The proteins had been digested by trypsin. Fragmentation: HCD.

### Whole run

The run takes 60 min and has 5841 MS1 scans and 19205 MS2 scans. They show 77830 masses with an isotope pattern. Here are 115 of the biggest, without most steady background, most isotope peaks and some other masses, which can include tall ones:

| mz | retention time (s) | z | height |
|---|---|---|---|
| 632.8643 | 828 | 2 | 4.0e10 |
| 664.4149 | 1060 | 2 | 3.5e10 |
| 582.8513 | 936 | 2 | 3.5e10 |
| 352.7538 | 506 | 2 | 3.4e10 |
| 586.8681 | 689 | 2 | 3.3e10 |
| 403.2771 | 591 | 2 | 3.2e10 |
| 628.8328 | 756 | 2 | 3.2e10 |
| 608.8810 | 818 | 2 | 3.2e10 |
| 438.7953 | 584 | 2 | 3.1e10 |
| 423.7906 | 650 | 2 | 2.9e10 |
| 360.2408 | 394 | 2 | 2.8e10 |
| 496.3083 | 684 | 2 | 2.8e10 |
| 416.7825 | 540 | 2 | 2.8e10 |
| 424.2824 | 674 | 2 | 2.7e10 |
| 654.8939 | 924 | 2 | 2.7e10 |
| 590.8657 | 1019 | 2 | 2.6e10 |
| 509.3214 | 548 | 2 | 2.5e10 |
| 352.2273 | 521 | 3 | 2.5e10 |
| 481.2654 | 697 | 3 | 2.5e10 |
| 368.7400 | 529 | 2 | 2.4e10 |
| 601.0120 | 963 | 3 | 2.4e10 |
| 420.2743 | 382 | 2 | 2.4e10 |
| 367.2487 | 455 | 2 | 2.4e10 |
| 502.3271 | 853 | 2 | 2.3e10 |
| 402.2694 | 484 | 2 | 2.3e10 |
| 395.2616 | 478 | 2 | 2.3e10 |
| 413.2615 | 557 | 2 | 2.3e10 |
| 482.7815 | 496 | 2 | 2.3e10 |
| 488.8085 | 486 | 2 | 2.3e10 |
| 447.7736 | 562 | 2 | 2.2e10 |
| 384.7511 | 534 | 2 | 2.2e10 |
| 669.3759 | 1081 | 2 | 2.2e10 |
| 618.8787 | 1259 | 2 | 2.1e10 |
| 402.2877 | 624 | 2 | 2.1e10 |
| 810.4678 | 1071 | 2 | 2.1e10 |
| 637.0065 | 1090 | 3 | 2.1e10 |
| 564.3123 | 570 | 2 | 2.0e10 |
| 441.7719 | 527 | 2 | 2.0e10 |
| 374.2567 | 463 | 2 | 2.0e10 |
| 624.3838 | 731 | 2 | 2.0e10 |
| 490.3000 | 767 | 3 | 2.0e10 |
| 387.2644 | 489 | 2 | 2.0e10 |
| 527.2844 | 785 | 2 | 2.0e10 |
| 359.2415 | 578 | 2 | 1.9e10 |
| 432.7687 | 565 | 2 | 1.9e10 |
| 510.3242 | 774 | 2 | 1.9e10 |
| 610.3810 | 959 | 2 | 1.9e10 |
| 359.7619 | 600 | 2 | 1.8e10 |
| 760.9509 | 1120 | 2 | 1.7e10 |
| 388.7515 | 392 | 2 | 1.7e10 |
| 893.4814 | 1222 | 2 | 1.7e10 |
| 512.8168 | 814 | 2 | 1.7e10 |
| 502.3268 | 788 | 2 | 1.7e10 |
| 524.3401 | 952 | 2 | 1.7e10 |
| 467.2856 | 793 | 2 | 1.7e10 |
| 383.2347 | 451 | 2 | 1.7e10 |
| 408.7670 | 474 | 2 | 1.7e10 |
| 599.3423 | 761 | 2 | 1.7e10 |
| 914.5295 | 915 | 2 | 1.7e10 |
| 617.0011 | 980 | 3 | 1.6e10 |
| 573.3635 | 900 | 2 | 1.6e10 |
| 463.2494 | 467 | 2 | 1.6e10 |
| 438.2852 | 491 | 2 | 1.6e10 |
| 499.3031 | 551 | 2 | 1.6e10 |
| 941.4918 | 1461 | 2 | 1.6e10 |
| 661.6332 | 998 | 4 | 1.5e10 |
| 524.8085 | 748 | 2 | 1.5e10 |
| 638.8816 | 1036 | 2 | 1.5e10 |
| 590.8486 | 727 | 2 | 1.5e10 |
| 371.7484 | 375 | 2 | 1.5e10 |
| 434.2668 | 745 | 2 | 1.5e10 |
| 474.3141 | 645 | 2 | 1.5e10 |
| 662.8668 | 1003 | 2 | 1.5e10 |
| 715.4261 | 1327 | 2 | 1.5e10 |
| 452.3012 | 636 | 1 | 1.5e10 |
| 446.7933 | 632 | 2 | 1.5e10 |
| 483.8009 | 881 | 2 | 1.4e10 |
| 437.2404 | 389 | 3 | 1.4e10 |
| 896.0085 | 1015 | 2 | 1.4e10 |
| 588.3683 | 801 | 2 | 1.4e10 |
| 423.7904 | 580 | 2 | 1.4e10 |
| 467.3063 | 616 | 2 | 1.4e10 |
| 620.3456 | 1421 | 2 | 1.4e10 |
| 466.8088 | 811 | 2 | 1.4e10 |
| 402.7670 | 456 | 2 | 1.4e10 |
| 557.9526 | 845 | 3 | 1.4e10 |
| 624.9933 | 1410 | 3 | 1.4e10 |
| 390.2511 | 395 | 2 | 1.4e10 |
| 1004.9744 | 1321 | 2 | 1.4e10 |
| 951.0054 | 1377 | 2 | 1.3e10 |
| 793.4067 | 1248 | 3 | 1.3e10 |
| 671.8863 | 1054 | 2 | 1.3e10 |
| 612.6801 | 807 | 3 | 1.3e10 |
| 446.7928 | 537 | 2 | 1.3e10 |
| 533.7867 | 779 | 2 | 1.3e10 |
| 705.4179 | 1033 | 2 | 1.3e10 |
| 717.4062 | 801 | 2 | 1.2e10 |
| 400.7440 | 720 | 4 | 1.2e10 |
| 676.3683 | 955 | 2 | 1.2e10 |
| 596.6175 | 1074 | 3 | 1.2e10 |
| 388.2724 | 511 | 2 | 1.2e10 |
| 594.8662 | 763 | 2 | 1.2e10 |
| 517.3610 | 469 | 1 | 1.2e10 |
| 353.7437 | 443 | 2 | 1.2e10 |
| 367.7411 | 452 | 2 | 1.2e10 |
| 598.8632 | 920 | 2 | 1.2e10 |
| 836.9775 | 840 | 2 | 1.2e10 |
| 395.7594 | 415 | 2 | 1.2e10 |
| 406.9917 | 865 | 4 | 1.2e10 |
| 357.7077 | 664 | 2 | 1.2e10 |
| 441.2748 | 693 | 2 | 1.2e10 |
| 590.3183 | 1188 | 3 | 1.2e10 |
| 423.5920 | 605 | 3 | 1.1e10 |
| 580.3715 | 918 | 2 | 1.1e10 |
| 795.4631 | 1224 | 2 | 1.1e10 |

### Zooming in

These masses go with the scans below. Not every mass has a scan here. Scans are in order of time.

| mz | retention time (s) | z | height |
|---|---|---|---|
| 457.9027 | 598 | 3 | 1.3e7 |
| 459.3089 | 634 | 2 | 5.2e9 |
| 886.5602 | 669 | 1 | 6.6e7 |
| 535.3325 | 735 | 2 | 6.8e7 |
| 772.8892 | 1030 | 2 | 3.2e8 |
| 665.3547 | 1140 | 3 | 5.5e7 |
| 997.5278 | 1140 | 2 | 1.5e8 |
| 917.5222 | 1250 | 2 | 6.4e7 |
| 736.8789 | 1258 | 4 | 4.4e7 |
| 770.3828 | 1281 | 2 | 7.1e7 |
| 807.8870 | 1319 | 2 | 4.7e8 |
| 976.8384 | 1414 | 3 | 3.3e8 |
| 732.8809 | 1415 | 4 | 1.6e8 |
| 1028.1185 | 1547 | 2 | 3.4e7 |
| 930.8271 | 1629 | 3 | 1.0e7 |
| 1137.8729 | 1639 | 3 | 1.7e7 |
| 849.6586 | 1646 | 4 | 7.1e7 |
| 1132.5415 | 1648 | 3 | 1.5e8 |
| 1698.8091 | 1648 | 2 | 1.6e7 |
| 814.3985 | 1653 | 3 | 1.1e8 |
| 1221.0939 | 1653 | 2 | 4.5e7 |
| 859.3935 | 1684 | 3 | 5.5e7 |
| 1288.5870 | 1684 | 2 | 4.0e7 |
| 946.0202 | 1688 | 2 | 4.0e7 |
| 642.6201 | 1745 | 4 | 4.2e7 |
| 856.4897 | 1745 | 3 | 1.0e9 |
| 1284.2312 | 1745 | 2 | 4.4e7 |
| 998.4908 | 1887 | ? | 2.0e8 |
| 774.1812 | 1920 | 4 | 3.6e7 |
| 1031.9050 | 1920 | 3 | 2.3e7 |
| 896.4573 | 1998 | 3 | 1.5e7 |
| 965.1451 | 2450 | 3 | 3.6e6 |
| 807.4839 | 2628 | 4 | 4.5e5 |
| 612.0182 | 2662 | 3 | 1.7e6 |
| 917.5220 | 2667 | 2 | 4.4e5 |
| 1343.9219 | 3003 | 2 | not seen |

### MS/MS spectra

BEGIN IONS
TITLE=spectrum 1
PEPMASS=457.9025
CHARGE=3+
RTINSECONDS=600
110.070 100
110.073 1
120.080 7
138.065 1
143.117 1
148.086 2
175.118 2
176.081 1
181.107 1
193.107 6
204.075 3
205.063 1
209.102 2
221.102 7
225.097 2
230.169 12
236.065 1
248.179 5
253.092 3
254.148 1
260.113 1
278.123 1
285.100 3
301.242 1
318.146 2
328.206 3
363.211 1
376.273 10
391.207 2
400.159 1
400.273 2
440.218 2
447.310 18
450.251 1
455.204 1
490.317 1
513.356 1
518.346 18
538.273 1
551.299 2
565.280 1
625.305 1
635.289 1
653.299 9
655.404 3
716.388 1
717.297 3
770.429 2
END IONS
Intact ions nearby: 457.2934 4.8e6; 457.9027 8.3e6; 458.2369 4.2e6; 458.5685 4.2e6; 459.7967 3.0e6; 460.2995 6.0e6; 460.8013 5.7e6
Ions assigned: 376.273 = y1; 447.310 = y2; 518.346 = y3; 655.404 = y4; 328.206 = y4 2+; 770.429 = y5; 285.100 = b2; 455.204 = b4; 717.297 = b6; 450.251 = y6-H2O 2+; 221.102 = b2-CH4SO; 278.123 = b3-CH4SO; 391.207 = b4-CH4SO; 538.273 = b5-CH4SO; 653.299 = b6-CH4SO; 181.107 = int(HA-CO); 205.063 = int(M[Oxidation]G); 209.102 = int(HA); 225.097 = int(DH-CO); 253.092 = int(DH); 318.146 = int(M[Oxidation]GL); 400.159 = int(FDH); 110.070 = imm H; 120.080 = imm F; 230.169 = intact tag
Possible peptides:
#1 HM[Oxidation]GLFDHAAK[TMT6plex] | fairly high, 95%

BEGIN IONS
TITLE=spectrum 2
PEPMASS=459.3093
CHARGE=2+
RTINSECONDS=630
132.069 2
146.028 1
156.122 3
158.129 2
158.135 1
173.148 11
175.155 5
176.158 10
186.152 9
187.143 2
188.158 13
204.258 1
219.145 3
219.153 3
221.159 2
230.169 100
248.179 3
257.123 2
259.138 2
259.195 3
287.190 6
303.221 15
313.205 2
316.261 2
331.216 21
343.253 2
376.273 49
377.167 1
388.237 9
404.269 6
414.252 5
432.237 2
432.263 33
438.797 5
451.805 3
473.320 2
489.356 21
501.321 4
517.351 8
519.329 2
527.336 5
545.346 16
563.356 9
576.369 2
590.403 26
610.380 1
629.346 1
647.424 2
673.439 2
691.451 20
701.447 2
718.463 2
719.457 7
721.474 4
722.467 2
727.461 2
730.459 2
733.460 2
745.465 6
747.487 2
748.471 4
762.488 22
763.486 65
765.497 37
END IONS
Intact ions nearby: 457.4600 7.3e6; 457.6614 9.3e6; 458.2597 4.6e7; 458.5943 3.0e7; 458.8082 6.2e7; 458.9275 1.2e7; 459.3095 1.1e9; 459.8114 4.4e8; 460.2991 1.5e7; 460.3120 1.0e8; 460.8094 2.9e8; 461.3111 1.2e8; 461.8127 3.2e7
Ions assigned: no ion series assigned
Possible peptides: unknown

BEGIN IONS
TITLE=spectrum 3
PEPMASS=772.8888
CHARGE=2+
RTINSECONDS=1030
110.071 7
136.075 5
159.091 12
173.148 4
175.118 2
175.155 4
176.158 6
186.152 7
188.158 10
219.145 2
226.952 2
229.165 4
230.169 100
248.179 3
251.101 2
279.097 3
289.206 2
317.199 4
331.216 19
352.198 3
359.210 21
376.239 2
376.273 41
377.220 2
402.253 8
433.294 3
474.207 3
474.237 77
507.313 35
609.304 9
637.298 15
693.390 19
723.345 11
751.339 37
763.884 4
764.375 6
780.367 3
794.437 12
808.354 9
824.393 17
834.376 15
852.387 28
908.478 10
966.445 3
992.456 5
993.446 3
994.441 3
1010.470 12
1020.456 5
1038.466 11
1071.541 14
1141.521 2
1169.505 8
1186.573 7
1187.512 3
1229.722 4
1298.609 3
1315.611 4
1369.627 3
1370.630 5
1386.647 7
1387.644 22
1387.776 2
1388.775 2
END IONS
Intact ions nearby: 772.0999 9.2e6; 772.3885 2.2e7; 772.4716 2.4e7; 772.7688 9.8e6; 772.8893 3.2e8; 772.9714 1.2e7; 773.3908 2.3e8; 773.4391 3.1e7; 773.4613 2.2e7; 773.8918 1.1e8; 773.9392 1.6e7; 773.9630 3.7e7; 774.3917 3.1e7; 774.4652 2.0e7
Ions assigned: 376.273 = y1; 507.313 = y2; 693.390 = y3; 794.437 = y4; 908.478 = y5; 1071.541 = y6; 1186.573 = y7; 359.210 = b1; 474.237 = b2; 637.298 = b3; 751.339 = b4; 852.387 = b5; 1038.466 = b6; 1169.505 = b7; 834.376 = b5-H2O; 1020.456 = b6-H2O; 331.216 = a1; 609.304 = a3; 723.345 = a4; 824.393 = a5; 1010.470 = a6; 763.884 = prec-H2O 2+; 764.375 = prec-NH3 2+; 251.101 = int(DY-CO); 279.097 = int(DY); 136.075 = imm Y; 159.091 = imm W; 230.169 = intact tag
Possible peptides:
#1 [TMT6plex]-EDYNTWMK[TMT6plex] | high, 99%

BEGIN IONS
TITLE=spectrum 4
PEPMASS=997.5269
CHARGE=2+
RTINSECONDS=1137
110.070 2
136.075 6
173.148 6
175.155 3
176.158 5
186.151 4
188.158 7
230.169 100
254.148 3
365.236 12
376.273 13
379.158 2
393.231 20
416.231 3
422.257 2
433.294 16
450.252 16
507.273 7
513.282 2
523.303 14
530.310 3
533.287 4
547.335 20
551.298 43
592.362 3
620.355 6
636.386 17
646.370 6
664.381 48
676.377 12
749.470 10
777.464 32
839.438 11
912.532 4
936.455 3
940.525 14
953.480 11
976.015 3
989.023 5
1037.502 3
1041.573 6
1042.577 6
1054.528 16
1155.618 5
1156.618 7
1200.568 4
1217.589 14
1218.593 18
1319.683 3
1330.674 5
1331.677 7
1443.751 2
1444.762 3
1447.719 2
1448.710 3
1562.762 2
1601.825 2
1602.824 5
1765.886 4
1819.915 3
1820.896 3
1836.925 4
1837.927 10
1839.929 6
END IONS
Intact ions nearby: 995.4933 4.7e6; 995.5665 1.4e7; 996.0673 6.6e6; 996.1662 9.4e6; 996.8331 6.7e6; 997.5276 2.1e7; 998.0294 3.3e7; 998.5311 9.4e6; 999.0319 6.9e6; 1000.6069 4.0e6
Ions assigned: 376.273 = y1; 433.294 = y2; 547.335 = y3; 676.377 = y4; 839.438 = y5; 953.480 = y6; 1054.528 = y7; 1217.589 = y8; 1330.674 = y9; 1443.751 = y10; 1601.825 = y12; 393.231 = b1; 450.252 = b2; 551.298 = b3; 664.381 = b4; 777.464 = b5; 940.525 = b6; 1041.573 = b7; 1155.618 = b8; 1447.719 = b10; 530.310 = y3-NH3; 936.455 = y6-NH3; 1037.502 = y7-NH3; 1200.568 = y8-NH3; 533.287 = b3-H2O; 646.370 = b4-H2O; 365.236 = a1; 422.257 = a2; 523.303 = a3; 636.386 = a4; 749.470 = a5; 912.532 = a6; 989.023 = prec-NH3 2+; 379.158 = int(YTN); 136.075 = imm Y; 230.169 = intact tag; 1042.577 = b7 isotope; 1156.618 = b8 isotope; 1218.593 = y8 isotope; 1331.677 = y9 isotope; 1444.762 = y10 isotope; 1448.710 = b10 isotope
Possible peptides:
#1 [TMT6plex]-YGTLIYTNYENGK[TMT6plex] | high, 99%

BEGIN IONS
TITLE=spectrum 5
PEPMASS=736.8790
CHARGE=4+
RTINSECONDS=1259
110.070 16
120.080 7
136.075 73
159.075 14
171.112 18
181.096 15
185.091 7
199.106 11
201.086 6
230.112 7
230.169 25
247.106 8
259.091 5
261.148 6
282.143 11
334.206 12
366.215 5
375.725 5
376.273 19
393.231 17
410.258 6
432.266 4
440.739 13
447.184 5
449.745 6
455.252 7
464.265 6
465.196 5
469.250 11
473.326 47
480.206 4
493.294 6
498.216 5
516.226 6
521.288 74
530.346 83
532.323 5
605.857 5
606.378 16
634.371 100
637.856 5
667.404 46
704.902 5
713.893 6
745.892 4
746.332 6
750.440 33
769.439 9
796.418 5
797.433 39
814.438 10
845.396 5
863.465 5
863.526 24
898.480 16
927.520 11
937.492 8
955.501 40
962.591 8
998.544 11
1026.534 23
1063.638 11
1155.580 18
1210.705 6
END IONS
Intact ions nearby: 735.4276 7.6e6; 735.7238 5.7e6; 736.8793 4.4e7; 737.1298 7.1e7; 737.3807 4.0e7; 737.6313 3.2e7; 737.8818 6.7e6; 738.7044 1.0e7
Ions assigned: 376.273 = y1; 473.326 = y2; 530.346 = y3; 667.404 = y4; 334.206 = y4 2+; 814.438 = y5; 927.520 = y6; 464.265 = y6 2+; 637.856 = y9 2+; 745.892 = y11 2+; 796.418 = y12 2+; 393.231 = b1; 521.288 = b2; 634.371 = b3; 797.433 = b4; 898.480 = b5; 955.501 = b6; 1026.534 = b7; 1155.580 = b8; 750.440 = y5-CH4SO; 863.526 = y6-CH4SO; 432.266 = y6-CH4SO 2+; 962.591 = y7-CH4SO; 1063.638 = y8-CH4SO; 1210.705 = y9-CH4SO; 605.857 = y9-CH4SO 2+; 713.893 = y11-CH4SO 2+; 937.492 = b6-H2O; 493.294 = a2; 606.378 = a3; 769.439 = a4; 998.544 = a7; 159.075 = int(TG); 171.112 = int(PT-CO); 181.096 = int(PT-H2O); 199.106 = int(PT); 201.086 = int(AE); 230.112 = int(TGA); 465.196 = int(TSEF); 516.226 = int(PTTSE); 110.070 = imm H; 120.080 = imm F; 136.075 = imm Y; 230.169 = intact tag
Possible peptides:
#1 [TMT6plex]-YQLYTGAEPTTSEFTVLM[Oxidation]HGPK[TMT6plex] | high, 99%

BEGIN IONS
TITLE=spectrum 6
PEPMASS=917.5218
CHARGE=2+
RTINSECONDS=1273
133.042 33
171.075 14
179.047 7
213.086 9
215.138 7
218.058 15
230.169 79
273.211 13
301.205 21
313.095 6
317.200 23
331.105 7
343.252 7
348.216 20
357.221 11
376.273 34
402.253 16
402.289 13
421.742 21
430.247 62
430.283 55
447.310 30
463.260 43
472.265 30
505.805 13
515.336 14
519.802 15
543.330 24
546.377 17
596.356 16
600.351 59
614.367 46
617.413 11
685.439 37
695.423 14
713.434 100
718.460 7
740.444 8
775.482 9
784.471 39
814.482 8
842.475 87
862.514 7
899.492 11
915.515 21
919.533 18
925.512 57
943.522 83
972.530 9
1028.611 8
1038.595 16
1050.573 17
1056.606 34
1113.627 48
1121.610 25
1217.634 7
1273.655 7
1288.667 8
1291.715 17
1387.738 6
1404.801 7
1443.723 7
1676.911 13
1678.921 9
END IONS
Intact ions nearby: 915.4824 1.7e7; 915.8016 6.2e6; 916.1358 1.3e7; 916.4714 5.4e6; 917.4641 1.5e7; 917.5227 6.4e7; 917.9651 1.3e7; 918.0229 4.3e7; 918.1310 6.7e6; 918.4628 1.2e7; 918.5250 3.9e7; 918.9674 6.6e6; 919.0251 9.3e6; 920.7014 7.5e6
Ions assigned: 376.273 = y1; 447.310 = y2; 546.377 = y3; 617.413 = y4; 718.460 = y5; 775.482 = y6; 862.514 = y7; 919.533 = y8; 1050.573 = y9; 1121.610 = y10; 1291.715 = y12; 1404.801 = y13; 301.205 = b1; 430.247 = b2; 543.330 = b3; 600.351 = b4; 713.434 = b5; 784.471 = b6; 915.515 = b7; 972.530 = b8; 1217.634 = b11; 1288.667 = b12; 1387.738 = b13; 430.283 = y2-NH3; 695.423 = b5-H2O; 273.211 = a1; 402.253 = a2; 515.336 = a3; 685.439 = a5; 230.169 = intact tag
Possible peptides:
#1 [TMT6plex]-AEIGIAMGSGTAVAK[TMT6plex] | high, 99%

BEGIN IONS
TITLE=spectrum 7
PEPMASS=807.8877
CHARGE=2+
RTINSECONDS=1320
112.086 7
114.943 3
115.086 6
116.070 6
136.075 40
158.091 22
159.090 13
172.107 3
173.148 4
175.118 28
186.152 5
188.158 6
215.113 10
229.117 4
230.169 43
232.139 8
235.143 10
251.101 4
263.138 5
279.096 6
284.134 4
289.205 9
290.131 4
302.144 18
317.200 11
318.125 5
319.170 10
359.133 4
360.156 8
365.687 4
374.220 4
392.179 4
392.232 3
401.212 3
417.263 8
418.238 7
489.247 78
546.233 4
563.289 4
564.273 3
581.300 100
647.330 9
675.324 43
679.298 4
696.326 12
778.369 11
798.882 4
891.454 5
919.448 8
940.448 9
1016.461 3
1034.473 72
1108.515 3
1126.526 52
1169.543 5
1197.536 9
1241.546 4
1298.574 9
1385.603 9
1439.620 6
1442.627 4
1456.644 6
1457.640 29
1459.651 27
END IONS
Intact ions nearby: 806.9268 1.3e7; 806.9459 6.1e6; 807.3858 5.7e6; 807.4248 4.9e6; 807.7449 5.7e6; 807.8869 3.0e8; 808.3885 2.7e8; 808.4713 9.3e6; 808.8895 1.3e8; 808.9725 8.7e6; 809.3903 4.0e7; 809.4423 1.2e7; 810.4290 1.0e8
Ions assigned: 175.118 = y1; 232.139 = y2; 319.170 = y3; 418.238 = y4; 581.300 = y5; 696.326 = y6; 940.448 = y8; 1126.526 = y9; 1241.546 = y10; 1298.574 = y11; 317.200 = b1; 374.220 = b2; 489.247 = b3; 675.324 = b4; 919.448 = b6; 1034.473 = b7; 1197.536 = b8; 158.091 = y1-NH3; 215.113 = y2-NH3; 302.144 = y3-NH3; 401.212 = y4-NH3; 563.289 = y5-H2O; 564.273 = y5-NH3; 679.298 = y6-NH3; 1108.515 = y9-H2O; 1016.461 = b7-H2O; 289.205 = a1; 647.330 = a4; 891.454 = a6; 1169.543 = a8; 798.882 = prec-H2O 2+; 229.117 = int(ID); 235.143 = int(YV-CO); 251.101 = int(DY-CO); 263.138 = int(YV); 279.096 = int(DY); 290.131 = int(WM-CO); 318.125 = int(WM); 359.133 = int(GDW); 360.156 = int(MID); 392.179 = int(IDY); 546.233 = int(DWMI); 112.086 = imm R-NH3; 136.075 = imm Y; 159.090 = imm W; 230.169 = intact tag
Possible peptides:
#1 [TMT6plex]-SGDWMIDYVSGR | high, 99%

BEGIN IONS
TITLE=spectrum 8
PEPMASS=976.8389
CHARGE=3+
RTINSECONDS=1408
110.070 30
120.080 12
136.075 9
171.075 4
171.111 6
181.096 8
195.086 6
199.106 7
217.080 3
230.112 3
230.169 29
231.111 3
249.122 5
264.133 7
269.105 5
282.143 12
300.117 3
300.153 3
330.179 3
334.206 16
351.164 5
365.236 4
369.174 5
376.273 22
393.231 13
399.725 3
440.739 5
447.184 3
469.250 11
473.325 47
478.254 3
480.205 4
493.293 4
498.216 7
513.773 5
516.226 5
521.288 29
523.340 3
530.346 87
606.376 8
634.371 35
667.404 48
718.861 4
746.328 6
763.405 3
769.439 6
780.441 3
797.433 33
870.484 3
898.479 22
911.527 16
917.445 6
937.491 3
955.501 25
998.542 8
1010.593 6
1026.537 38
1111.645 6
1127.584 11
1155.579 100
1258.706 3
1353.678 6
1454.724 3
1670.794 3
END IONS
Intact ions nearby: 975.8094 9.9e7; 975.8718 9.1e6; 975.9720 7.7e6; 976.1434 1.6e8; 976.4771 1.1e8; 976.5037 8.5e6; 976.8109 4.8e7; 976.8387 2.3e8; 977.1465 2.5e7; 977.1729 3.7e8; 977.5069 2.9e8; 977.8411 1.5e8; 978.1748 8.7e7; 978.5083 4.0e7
Relative to scan 5, the neutral mass is about 15.99 Da lighter. Recurring here: that scan's b6, b7, b8, y1, y2, y3, y4 and y4 2+. Shifted by that mass: that scan's y6 to 911.527.
Ions assigned: 376.273 = y1; 473.325 = y2; 530.346 = y3; 667.404 = y4; 334.206 = y4 2+; 399.725 = y5 2+; 911.527 = y6; 1010.593 = y7; 1111.645 = y8; 1258.706 = y9; 393.231 = b1; 521.288 = b2; 634.371 = b3; 797.433 = b4; 898.479 = b5; 955.501 = b6; 1026.537 = b7; 1155.579 = b8; 1353.678 = b10; 1454.724 = b11; 1670.794 = b13; 937.491 = b6-H2O; 365.236 = a1; 493.293 = a2; 606.376 = a3; 769.439 = a4; 870.484 = a5; 998.542 = a7; 1127.584 = a8; 171.111 = int(PT-CO); 181.096 = int(PT-H2O); 195.086 = int(HG); 199.106 = int(PT); 217.080 = int(SE); 230.112 = int(TGA); 231.111 = int(FT-H2O); 249.122 = int(FT); 269.105 = int(MH); 282.143 = int(PTT-H2O); 300.153 = int(PTT); 516.226 = int(PTTSE); 110.070 = imm H; 120.080 = imm F; 136.075 = imm Y; 230.169 = intact tag
Possible peptides:
#1 [TMT6plex]-YQLYTGAEPTTSEFTVLMHGPK[TMT6plex] | high, 99%

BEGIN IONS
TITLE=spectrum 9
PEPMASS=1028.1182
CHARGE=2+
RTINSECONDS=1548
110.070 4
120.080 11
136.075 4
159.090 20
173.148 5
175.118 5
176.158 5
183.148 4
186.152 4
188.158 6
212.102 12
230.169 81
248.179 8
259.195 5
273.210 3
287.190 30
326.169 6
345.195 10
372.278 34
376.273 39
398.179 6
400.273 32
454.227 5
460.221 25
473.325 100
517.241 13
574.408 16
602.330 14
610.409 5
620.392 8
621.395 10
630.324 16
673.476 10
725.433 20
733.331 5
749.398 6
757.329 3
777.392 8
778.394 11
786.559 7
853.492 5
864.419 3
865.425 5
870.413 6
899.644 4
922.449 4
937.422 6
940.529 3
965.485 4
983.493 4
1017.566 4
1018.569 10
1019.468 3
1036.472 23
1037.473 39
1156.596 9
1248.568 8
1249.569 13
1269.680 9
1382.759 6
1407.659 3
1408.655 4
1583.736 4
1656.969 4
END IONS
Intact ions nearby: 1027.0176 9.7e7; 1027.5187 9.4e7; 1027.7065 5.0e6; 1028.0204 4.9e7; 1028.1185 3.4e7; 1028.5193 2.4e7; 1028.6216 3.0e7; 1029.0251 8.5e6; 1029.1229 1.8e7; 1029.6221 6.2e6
Ions assigned: 376.273 = y1; 574.408 = y3; 673.476 = y4; 786.559 = y5; 899.644 = y6; 287.190 = b1; 400.273 = b2; 610.409 = b4; 725.433 = b5; 853.492 = b6; 940.529 = b7; 1156.596 = b9; 1269.680 = b10; 1382.759 = b11; 259.195 = a1; 372.278 = a2; 326.169 = int(PLD); 454.227 = int(PLDQ); 230.169 = intact tag
Possible peptides:
#1 [TMT6plex]-GIPLDQSSELLVVVK[TMT6plex] | high, 99%

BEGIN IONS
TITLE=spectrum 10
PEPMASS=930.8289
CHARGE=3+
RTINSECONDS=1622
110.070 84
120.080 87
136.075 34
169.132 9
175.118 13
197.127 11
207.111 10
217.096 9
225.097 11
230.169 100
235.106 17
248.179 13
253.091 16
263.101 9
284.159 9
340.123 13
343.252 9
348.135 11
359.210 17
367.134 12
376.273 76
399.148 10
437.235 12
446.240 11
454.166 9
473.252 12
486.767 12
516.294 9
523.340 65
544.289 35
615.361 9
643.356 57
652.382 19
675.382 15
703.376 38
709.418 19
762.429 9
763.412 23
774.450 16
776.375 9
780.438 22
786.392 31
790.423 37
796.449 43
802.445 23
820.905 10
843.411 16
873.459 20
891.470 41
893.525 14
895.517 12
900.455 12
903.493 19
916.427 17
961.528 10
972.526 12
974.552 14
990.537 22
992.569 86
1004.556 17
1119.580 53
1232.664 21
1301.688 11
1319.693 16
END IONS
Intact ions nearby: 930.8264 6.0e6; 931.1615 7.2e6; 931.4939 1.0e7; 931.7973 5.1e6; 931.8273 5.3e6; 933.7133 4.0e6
Ions assigned: 376.273 = y1; 523.340 = y2; 709.418 = y3; 796.449 = y4; 895.517 = y5; 992.569 = y6; 359.210 = b1; 473.252 = b2; 544.289 = b3; 643.356 = b4; 790.423 = b5; 891.470 = b6; 990.537 = b7; 1119.580 = b8; 1232.664 = b9; 1319.693 = b10; 786.392 = b12 2+; 843.411 = b13 2+; 974.552 = y6-H2O; 873.459 = b6-H2O; 972.526 = b7-H2O; 1301.688 = b10-H2O; 516.294 = a3; 615.361 = a4; 762.429 = a5; 169.132 = int(PV-CO); 197.127 = int(PV); 225.097 = int(SH); 253.091 = int(HD); 284.159 = int(PVS); 340.123 = int(SHD); 367.134 = int(HDN); 454.166 = int(SHDN); 110.070 = imm H; 120.080 = imm F; 230.169 = intact tag
Possible peptides:
#1 [TMT6plex]-ENAVFTVELSHDNIPVSWFK[TMT6plex] | high, 99%

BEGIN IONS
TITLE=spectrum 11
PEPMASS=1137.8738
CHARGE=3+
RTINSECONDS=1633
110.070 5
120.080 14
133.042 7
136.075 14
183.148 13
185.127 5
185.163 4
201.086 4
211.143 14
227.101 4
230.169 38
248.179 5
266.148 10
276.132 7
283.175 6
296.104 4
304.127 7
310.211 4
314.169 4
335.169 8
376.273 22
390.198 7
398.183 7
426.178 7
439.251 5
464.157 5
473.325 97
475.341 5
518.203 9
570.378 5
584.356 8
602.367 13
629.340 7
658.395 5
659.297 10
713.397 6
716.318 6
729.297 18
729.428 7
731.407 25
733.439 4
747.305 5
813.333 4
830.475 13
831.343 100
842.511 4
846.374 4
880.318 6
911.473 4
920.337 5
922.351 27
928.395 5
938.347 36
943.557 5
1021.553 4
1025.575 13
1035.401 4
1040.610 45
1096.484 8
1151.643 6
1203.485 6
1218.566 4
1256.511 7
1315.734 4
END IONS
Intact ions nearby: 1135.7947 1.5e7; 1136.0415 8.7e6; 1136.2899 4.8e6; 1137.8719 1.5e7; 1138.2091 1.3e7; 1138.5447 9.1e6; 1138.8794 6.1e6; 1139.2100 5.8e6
Ions assigned: no ion series assigned
Possible peptides: not identified

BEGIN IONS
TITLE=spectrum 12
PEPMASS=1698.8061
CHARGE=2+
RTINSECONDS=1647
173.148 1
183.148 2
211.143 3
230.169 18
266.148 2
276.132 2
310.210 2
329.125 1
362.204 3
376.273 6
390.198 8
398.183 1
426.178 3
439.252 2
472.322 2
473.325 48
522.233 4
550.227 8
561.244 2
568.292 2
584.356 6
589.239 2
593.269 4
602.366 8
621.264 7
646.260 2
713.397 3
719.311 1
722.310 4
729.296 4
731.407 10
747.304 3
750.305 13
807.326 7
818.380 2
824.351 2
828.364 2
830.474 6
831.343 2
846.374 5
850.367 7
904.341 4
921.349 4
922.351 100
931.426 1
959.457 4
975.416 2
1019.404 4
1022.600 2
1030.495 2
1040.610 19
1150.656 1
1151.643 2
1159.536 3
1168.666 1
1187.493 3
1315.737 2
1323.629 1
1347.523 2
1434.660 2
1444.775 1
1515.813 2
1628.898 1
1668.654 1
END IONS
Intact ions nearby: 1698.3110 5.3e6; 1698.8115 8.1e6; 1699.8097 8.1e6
Ions assigned: 376.273 = y1; 473.325 = y2; 602.366 = y3; 731.407 = y4; 830.474 = y5; 1040.610 = y7; 1168.666 = y8; 1315.737 = y9; 1444.775 = y10; 1515.813 = y11; 1628.898 = y12; 390.198 = b1; 550.227 = b2; 621.264 = b3; 750.305 = b4; 807.326 = b5; 922.351 = b6; 1019.404 = b7; 1187.493 = b9; 1347.523 = b10; 1668.654 = b13; 584.356 = y3-H2O; 713.397 = y4-H2O; 1022.600 = y7-H2O; 1150.656 = y8-H2O; 1151.643 = y8-NH3; 904.341 = b6-H2O; 362.204 = a1; 522.233 = a2; 593.269 = a3; 722.310 = a4; 183.148 = int(PL-CO); 211.143 = int(PL); 266.148 = int(PPA); 276.132 = int(FQ); 310.210 = int(PLV); 329.125 = int(PAC[Carbamidomethyl]); 426.178 = int(PPAC[Carbamidomethyl]); 439.252 = int(PLVE); 568.292 = int(PLVEE); 589.239 = int(PPAC[Carbamidomethyl]Y); 646.260 = int(PPAC[Carbamidomethyl]YG); 230.169 = intact tag
Possible peptides:
#1 [TMT6plex]-C[Carbamidomethyl]C[Carbamidomethyl]AEGDPPAC[Carbamidomethyl]YGTVLAEFQPLVEEPK[TMT6plex] isolated at M+1 | high, 99%

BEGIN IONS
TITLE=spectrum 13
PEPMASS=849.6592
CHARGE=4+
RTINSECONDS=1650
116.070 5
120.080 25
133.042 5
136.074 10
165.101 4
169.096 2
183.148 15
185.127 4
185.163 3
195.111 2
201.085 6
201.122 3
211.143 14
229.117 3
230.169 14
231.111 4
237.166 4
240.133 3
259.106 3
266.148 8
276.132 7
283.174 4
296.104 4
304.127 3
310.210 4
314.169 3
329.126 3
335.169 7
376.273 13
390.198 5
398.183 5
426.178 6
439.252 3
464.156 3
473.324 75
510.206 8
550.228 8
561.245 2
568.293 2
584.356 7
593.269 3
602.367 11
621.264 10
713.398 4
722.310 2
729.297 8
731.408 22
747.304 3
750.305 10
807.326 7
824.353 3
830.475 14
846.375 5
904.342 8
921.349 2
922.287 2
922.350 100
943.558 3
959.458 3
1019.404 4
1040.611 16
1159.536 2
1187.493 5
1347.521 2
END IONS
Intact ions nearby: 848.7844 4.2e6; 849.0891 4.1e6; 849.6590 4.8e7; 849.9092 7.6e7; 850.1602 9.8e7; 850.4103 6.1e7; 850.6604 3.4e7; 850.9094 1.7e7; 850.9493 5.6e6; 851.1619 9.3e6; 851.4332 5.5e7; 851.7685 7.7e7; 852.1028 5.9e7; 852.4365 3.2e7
Ions assigned: 376.273 = y1; 473.324 = y2; 237.166 = y2 2+; 602.367 = y3; 731.408 = y4; 830.475 = y5; 943.558 = y6; 1040.611 = y7; 390.198 = b1; 550.228 = b2; 621.264 = b3; 750.305 = b4; 807.326 = b5; 922.350 = b6; 1019.404 = b7; 1187.493 = b9; 1347.521 = b10; 584.356 = y3-H2O; 713.398 = y4-H2O; 904.342 = b6-H2O; 593.269 = a3; 722.310 = a4; 169.096 = int(PA); 183.148 = int(PL-CO); 185.127 = int(LA); 195.111 = int(PP); 201.085 = int(AE); 201.122 = int(TV); 211.143 = int(PL); 229.117 = int(VE); 266.148 = int(PPA); 276.132 = int(FQ); 310.210 = int(PLV); 314.169 = int(LAE); 329.126 = int(PAC[Carbamidomethyl]); 426.178 = int(PPAC[Carbamidomethyl]); 439.252 = int(PLVE); 568.293 = int(PLVEE); 120.080 = imm F; 133.042 = imm C(cam); 136.074 = imm Y; 230.169 = intact tag
Possible peptides:
#1 [TMT6plex]-C[Carbamidomethyl]C[Carbamidomethyl]AEGDPPAC[Carbamidomethyl]YGTVLAEFQPLVEEPK[TMT6plex] | high, 99%

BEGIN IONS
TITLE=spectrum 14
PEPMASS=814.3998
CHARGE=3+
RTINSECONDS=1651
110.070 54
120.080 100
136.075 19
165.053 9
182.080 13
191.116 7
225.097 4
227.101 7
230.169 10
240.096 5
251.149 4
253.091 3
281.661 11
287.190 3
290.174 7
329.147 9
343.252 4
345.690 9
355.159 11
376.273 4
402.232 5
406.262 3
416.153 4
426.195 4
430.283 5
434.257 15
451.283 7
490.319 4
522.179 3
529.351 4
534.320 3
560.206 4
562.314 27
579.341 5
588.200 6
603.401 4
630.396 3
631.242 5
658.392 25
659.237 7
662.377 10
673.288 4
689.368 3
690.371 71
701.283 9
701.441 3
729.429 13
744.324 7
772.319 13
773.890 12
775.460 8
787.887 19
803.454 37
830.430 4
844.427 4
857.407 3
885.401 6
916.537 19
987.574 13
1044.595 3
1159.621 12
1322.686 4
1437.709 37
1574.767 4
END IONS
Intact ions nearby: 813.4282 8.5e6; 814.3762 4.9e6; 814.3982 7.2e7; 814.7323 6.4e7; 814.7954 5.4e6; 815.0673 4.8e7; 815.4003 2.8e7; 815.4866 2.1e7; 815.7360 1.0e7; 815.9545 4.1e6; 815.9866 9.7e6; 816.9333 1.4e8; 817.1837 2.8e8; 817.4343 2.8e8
Ions assigned: 182.080 = y1; 329.147 = y2; 287.190 = b1; 434.257 = b2; 562.314 = b3; 690.371 = b4; 803.454 = b5; 916.537 = b6; 987.574 = b7; 1044.595 = b8; 1159.621 = b9; 1322.686 = b10; 1437.709 = b11; 1574.767 = b12; 787.887 = b12 2+; 844.427 = b13 2+; 406.262 = a2; 534.320 = a3; 662.377 = a4; 775.460 = a5; 225.097 = int(DH-CO); 227.101 = int(PE); 251.149 = int(HL); 253.091 = int(DH); 355.159 = int(PEQ); 416.153 = int(YDH); 426.195 = int(PEQA); 110.070 = imm H; 120.080 = imm F; 136.075 = imm Y; 230.169 = intact tag
Possible peptides:
#1 [TMT6plex]-GFQQILAGDYDHLPEQAFY | high, 99%

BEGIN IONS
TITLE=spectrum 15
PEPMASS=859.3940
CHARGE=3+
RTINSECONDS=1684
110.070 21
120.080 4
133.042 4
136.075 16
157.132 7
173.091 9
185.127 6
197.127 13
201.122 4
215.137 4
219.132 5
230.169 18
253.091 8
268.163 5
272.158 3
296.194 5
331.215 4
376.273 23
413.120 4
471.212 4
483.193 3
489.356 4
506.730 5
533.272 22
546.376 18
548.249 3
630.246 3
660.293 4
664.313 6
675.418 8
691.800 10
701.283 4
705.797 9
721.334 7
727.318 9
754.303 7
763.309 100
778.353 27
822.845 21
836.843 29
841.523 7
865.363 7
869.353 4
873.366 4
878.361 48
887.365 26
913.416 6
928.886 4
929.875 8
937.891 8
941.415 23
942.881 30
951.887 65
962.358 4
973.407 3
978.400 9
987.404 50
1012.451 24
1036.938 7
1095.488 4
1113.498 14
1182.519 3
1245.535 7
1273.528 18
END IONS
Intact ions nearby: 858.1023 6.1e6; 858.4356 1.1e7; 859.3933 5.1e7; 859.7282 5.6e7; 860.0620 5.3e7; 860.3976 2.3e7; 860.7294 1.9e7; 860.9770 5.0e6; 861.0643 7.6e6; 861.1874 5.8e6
Ions assigned: 219.132 = y2; 331.215 = b1; 533.272 = b3; 664.313 = b4; 721.334 = b5; 778.353 = b6; 941.415 = b7; 1012.451 = b8; 1113.498 = b9; 1273.528 = b10; 705.797 = b11 2+; 763.309 = b12 2+; 836.843 = b13 2+; 887.365 = b14 2+; 951.887 = b15 2+; 987.404 = b16 2+; 1036.938 = b17 2+; 201.122 = y2-H2O; 272.158 = y3-H2O; 1095.488 = b9-H2O; 754.303 = b12-H2O 2+; 878.361 = b14-H2O 2+; 942.881 = b15-H2O 2+; 978.400 = b16-H2O 2+; 913.416 = a7; 1245.535 = a10; 157.132 = int(AL-CO); 173.091 = int(AT); 185.127 = int(AL); 197.127 = int(IT-H2O); 215.137 = int(IT); 253.091 = int(HD); 413.120 = int(C[Carbamidomethyl]HD); 110.070 = imm H; 120.080 = imm F; 133.042 = imm C(cam); 136.075 = imm Y; 230.169 = intact tag
Possible peptides:
#1 [TMT6plex]-TSDMGGYATC[Carbamidomethyl]HDFTEAVITALS | high, 99%

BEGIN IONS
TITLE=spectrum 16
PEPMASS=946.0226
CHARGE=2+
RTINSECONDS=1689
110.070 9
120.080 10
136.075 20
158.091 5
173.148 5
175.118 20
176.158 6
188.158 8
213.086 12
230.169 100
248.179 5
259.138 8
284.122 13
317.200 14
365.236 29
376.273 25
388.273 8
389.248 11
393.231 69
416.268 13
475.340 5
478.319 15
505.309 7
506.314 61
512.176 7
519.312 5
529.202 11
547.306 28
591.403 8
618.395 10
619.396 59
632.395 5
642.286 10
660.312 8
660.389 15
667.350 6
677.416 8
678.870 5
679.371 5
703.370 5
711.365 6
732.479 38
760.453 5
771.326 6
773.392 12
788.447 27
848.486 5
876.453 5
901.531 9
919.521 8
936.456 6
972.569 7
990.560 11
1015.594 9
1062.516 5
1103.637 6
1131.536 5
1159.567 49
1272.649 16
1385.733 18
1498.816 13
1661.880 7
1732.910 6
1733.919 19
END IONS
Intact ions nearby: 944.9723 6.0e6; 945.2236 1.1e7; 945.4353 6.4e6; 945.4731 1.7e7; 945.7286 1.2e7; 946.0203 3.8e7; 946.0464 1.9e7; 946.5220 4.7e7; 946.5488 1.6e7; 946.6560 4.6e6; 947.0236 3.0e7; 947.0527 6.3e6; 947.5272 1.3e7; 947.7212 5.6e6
Ions assigned: 175.118 = y1; 389.248 = y3; 876.453 = y7; 1062.516 = y9; 1159.567 = y10; 1272.649 = y11; 1385.733 = y12; 1498.816 = y13; 393.231 = b1; 506.314 = b2; 619.396 = b3; 732.479 = b4; 1015.594 = b7; 158.091 = y1-NH3; 259.138 = y2-NH3; 365.236 = a1; 478.319 = a2; 591.403 = a3; 213.086 = int(PD); 284.122 = int(PDA); 529.202 = int(PDAMN); 642.286 = int(PDAMNI); 136.075 = imm Y; 230.169 = intact tag
Possible peptides:
#1 [TMT6plex]-YILLPDAMNIELTR | high, 99%

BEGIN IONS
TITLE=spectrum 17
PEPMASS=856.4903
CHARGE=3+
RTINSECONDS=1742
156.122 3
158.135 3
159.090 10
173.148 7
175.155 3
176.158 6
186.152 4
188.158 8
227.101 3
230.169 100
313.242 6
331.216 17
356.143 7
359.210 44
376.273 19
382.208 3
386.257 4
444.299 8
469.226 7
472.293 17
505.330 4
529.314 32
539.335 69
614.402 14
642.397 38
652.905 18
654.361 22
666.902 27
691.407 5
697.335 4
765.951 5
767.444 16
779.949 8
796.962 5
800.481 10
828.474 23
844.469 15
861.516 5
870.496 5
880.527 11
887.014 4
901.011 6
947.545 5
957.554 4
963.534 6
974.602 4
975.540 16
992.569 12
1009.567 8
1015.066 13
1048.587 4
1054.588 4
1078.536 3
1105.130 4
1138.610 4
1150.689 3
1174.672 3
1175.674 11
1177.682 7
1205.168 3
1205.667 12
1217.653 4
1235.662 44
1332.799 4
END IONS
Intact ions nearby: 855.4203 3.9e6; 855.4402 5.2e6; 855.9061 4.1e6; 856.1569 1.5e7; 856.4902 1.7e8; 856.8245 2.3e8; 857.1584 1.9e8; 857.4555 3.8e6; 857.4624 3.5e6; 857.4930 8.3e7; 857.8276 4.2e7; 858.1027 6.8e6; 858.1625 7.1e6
Ions assigned: 376.273 = y1; 539.335 = y2; 654.361 = y3; 767.444 = y4; 880.527 = y5; 1009.567 = y6; 1138.610 = y7; 1235.662 = y8; 796.962 = y9 2+; 870.496 = y10 2+; 963.534 = y11 2+; 1048.587 = y13 2+; 1105.130 = y14 2+; 359.210 = b1; 472.293 = b2; 529.314 = b3; 642.397 = b4; 828.474 = b5; 975.540 = b6; 1332.799 = b7; 666.902 = b7 2+; 779.949 = b9 2+; 844.469 = b10 2+; 901.011 = b11 2+; 957.554 = b12 2+; 1015.066 = b13 2+; 1217.653 = y8-H2O; 331.216 = a1; 444.299 = a2; 614.402 = a4; 800.481 = a5; 947.545 = a6; 227.101 = int(PE); 356.143 = int(PEE); 469.226 = int(PEEL); 505.330 = int(FK[TMT6plex]); 691.407 = int(WFK[TMT6plex]); 697.335 = int(PEELID); 159.090 = imm W; 230.169 = intact tag
Possible peptides:
#1 [TMT6plex]-EIGLWFK[TMT6plex]PEELIDYK[TMT6plex] | high, 99%

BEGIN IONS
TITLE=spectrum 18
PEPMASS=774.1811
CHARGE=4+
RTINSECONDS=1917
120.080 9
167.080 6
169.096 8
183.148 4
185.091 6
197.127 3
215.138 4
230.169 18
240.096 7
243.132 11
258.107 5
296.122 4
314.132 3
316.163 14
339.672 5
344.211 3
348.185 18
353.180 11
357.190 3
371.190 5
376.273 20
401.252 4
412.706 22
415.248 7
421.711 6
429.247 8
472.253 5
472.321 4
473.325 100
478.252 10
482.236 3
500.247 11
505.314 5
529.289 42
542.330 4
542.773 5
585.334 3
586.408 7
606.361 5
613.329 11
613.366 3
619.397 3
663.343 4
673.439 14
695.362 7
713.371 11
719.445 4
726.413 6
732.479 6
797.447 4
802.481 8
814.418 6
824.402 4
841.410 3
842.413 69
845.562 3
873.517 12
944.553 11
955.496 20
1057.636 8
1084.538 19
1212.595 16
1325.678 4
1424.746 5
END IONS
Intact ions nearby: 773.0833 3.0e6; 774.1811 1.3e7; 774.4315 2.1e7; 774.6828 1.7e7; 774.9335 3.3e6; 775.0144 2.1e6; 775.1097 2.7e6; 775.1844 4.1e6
Ions assigned: 376.273 = y1; 473.325 = y2; 586.408 = y3; 673.439 = y4; 802.481 = y5; 873.517 = y6; 944.553 = y7; 1057.636 = y8; 344.211 = b1; 415.248 = b2; 529.289 = b3; 713.371 = b5; 842.413 = b6; 955.496 = b7; 1084.538 = b8; 1212.595 = b9; 1325.678 = b10; 1424.746 = b11; 695.362 = b5-H2O; 824.402 = b6-H2O; 814.418 = a6; 167.080 = int(PS-H2O); 169.096 = int(PA); 185.091 = int(PS); 197.127 = int(VP); 215.138 = int(EL-CO); 240.096 = int(EQ-H2O); 243.132 = int(EL); 258.107 = int(EQ); 296.122 = int(PSE-H2O); 314.132 = int(PSE); 316.163 = int(PAF); 353.180 = int(PSPA); 371.190 = int(LEQ); 429.247 = int(PAFI); 500.247 = int(PSPAF); 542.330 = int(PAFIL); 613.329 = int(PSPAFI); 613.366 = int(PAFILA); 120.080 = imm F; 230.169 = intact tag
Possible peptides:
#1 [TMT6plex]-NANPSELEQIVPSPAFILAAESLPK[TMT6plex] | high, 99%

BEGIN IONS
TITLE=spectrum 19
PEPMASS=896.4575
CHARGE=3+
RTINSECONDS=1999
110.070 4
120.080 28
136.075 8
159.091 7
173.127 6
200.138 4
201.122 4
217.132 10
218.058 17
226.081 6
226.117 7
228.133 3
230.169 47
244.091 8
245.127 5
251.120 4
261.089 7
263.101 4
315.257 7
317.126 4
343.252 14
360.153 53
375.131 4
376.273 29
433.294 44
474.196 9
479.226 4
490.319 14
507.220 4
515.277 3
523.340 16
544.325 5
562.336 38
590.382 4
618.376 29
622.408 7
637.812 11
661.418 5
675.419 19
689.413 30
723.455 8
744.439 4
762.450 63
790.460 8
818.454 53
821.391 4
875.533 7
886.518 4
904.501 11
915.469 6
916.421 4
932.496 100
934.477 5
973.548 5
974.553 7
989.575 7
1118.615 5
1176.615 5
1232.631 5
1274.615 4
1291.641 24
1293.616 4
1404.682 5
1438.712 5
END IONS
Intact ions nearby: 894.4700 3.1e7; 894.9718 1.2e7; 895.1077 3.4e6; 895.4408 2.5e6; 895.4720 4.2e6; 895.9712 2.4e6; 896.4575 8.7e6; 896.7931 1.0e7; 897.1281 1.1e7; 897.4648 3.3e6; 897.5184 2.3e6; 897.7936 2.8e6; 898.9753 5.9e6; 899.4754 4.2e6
Ions assigned: 376.273 = y1; 433.294 = y2; 562.336 = y3; 675.419 = y4; 762.450 = y5; 875.533 = y6; 989.575 = y7; 1118.615 = y8; 343.252 = b1; 490.319 = b2; 618.376 = b3; 689.413 = b4; 818.454 = b5; 932.496 = b6; 1176.615 = b8; 1291.641 = b9; 1438.712 = b10; 544.325 = y3-H2O; 744.439 = y5-H2O; 1232.631 = y9-NH3; 821.391 = y12-NH3 2+; 915.469 = b6-NH3; 1274.615 = b9-NH3; 315.257 = a1; 590.382 = a3; 661.418 = a4; 790.460 = a5; 904.501 = a6; 173.127 = int(IS-CO); 200.138 = int(NI-CO); 201.122 = int(IS); 217.132 = int(PF-CO); 226.081 = int(EN-H2O); 228.133 = int(NI); 244.091 = int(EN); 245.127 = int(PF); 261.089 = int(ME); 263.101 = int(FD); 360.153 = int(PFD); 375.131 = int(MEN); 474.196 = int(NPFD); 507.220 = int(PFDF); 120.080 = imm F; 230.169 = intact tag
Possible peptides:
#1 [TMT6plex]-IFQAENPFDFMENISLEGK[TMT6plex] | high, 99%

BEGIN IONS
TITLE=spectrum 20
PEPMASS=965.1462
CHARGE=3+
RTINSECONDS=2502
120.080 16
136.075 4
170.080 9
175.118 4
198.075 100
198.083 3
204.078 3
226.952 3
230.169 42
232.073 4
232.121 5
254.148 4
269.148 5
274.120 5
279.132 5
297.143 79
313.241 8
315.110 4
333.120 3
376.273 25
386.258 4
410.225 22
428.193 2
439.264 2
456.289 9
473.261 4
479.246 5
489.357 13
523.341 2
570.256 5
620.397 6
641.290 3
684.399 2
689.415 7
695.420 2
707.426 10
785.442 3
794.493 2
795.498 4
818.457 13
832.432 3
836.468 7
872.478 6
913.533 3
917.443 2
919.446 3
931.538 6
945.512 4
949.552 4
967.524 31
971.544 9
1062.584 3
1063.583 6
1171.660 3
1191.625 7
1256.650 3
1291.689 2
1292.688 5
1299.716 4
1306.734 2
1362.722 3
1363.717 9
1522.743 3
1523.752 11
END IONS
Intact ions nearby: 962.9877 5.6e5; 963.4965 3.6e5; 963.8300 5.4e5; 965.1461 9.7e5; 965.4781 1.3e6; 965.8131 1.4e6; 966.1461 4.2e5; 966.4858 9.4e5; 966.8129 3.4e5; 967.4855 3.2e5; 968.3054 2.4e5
Ions assigned: no ion series assigned
Possible peptides: none found

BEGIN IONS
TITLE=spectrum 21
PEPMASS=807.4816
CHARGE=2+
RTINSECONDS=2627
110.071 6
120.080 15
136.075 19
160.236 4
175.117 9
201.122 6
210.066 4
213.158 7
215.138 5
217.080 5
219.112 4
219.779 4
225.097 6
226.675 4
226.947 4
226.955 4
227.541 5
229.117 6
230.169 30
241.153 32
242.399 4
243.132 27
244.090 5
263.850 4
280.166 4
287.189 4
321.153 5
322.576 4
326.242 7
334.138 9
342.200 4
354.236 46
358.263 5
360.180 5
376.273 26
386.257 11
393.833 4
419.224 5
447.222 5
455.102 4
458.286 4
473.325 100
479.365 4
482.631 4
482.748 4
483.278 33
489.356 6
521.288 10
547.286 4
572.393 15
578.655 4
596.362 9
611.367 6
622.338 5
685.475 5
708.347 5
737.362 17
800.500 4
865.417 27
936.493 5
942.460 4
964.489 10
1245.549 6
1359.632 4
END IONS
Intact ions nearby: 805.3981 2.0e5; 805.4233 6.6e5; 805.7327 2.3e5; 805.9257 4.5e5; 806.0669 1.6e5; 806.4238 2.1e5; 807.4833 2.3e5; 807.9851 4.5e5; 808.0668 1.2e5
Ions assigned: no ion series assigned
Possible peptides: unidentified

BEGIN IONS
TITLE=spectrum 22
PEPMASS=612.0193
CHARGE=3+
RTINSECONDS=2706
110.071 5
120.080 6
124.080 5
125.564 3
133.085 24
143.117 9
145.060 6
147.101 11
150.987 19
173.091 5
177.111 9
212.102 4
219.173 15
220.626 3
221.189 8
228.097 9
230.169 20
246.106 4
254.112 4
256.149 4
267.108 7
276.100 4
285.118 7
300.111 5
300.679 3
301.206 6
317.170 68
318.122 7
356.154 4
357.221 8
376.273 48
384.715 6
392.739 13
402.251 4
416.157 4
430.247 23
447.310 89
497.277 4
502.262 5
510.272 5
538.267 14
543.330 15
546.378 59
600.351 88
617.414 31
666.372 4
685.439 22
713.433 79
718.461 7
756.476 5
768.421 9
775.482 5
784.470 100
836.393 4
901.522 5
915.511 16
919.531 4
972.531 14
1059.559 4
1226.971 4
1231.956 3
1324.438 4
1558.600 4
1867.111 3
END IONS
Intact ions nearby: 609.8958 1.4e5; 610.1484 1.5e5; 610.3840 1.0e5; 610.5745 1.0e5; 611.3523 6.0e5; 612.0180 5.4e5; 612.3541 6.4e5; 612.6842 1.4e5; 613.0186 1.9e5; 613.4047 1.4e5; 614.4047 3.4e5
Same neutral mass as scan 6, at another charge, but 24 min later. Recurring here: that scan's b8, y1, y2, y3, y4, y5, y6 and y8.
Ions assigned: 376.273 = y1; 447.310 = y2; 546.378 = y3; 617.414 = y4; 718.461 = y5; 775.482 = y6; 919.531 = y8; 301.206 = b1; 430.247 = b2; 543.330 = b3; 600.351 = b4; 713.433 = b5; 784.470 = b6; 915.511 = b7; 972.531 = b8; 1059.559 = b9; 901.522 = y8-H2O; 402.251 = a2; 685.439 = a5; 756.476 = a6; 145.060 = int(GS); 173.091 = int(TA); 228.097 = int(SGT-H2O); 246.106 = int(SGT); 276.100 = int(MGS); 230.169 = intact tag
Possible peptides:
#1 [TMT6plex]-AEIGIAMGSGTAVAK[TMT6plex] | high, 99%

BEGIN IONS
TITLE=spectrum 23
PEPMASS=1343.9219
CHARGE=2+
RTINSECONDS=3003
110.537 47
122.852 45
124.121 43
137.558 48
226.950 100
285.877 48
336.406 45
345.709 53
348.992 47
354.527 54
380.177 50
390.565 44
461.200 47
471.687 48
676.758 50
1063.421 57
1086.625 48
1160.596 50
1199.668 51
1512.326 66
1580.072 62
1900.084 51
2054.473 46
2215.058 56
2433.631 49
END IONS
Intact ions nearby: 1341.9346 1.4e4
Ions assigned: no ion series assigned
Possible peptides: unidentified

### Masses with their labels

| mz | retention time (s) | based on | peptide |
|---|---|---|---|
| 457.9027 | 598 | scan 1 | HM[Oxidation]GLFDHAAK[TMT6plex] |
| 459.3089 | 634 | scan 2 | unknown |
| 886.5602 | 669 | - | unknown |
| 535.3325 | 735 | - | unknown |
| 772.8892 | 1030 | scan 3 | [TMT6plex]-EDYNTWMK[TMT6plex] |
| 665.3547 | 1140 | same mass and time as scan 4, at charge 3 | [TMT6plex]-YGTLIYTNYENGK[TMT6plex] |
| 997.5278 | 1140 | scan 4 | [TMT6plex]-YGTLIYTNYENGK[TMT6plex] |
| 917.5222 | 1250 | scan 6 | [TMT6plex]-AEIGIAMGSGTAVAK[TMT6plex] |
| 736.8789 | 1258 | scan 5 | [TMT6plex]-YQLYTGAEPTTSEFTVLM[Oxidation]HGPK[TMT6plex] |
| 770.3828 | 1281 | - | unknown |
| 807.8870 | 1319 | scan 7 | [TMT6plex]-SGDWMIDYVSGR |
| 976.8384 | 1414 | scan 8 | [TMT6plex]-YQLYTGAEPTTSEFTVLMHGPK[TMT6plex] |
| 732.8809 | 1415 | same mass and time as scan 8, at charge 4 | [TMT6plex]-YQLYTGAEPTTSEFTVLMHGPK[TMT6plex] |
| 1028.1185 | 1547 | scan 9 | [TMT6plex]-GIPLDQSSELLVVVK[TMT6plex] |
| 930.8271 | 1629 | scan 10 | [TMT6plex]-ENAVFTVELSHDNIPVSWFK[TMT6plex] |
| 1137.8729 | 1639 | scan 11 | unknown |
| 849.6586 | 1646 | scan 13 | [TMT6plex]-C[Carbamidomethyl]C[Carbamidomethyl]AEGDPPAC[Carbamidomethyl]YGTVLAEFQPLVEEPK[TMT6plex] |
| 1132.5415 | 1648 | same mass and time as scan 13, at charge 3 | [TMT6plex]-C[Carbamidomethyl]C[Carbamidomethyl]AEGDPPAC[Carbamidomethyl]YGTVLAEFQPLVEEPK[TMT6plex] |
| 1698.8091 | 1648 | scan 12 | [TMT6plex]-C[Carbamidomethyl]C[Carbamidomethyl]AEGDPPAC[Carbamidomethyl]YGTVLAEFQPLVEEPK[TMT6plex] isolated at M+1 |
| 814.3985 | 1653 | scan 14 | [TMT6plex]-GFQQILAGDYDHLPEQAFY |
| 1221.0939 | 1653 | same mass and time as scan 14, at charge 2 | [TMT6plex]-GFQQILAGDYDHLPEQAFY |
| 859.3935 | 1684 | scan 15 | [TMT6plex]-TSDMGGYATC[Carbamidomethyl]HDFTEAVITALS |
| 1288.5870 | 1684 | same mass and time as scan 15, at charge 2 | [TMT6plex]-TSDMGGYATC[Carbamidomethyl]HDFTEAVITALS |
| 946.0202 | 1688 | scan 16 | [TMT6plex]-YILLPDAMNIELTR |
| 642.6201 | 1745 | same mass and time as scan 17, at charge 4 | [TMT6plex]-EIGLWFK[TMT6plex]PEELIDYK[TMT6plex] |
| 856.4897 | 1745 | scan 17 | [TMT6plex]-EIGLWFK[TMT6plex]PEELIDYK[TMT6plex] |
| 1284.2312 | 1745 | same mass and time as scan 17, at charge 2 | [TMT6plex]-EIGLWFK[TMT6plex]PEELIDYK[TMT6plex] |
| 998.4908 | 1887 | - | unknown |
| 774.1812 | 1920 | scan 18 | [TMT6plex]-NANPSELEQIVPSPAFILAAESLPK[TMT6plex] |
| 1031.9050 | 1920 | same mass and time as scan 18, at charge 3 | [TMT6plex]-NANPSELEQIVPSPAFILAAESLPK[TMT6plex] |
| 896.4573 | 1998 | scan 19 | [TMT6plex]-IFQAENPFDFMENISLEGK[TMT6plex] |
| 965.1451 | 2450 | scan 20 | unknown |
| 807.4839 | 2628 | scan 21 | unknown |
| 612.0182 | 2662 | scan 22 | [TMT6plex]-AEIGIAMGSGTAVAK[TMT6plex] |
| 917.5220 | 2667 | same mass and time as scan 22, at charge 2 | [TMT6plex]-AEIGIAMGSGTAVAK[TMT6plex] |
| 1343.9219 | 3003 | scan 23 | unknown |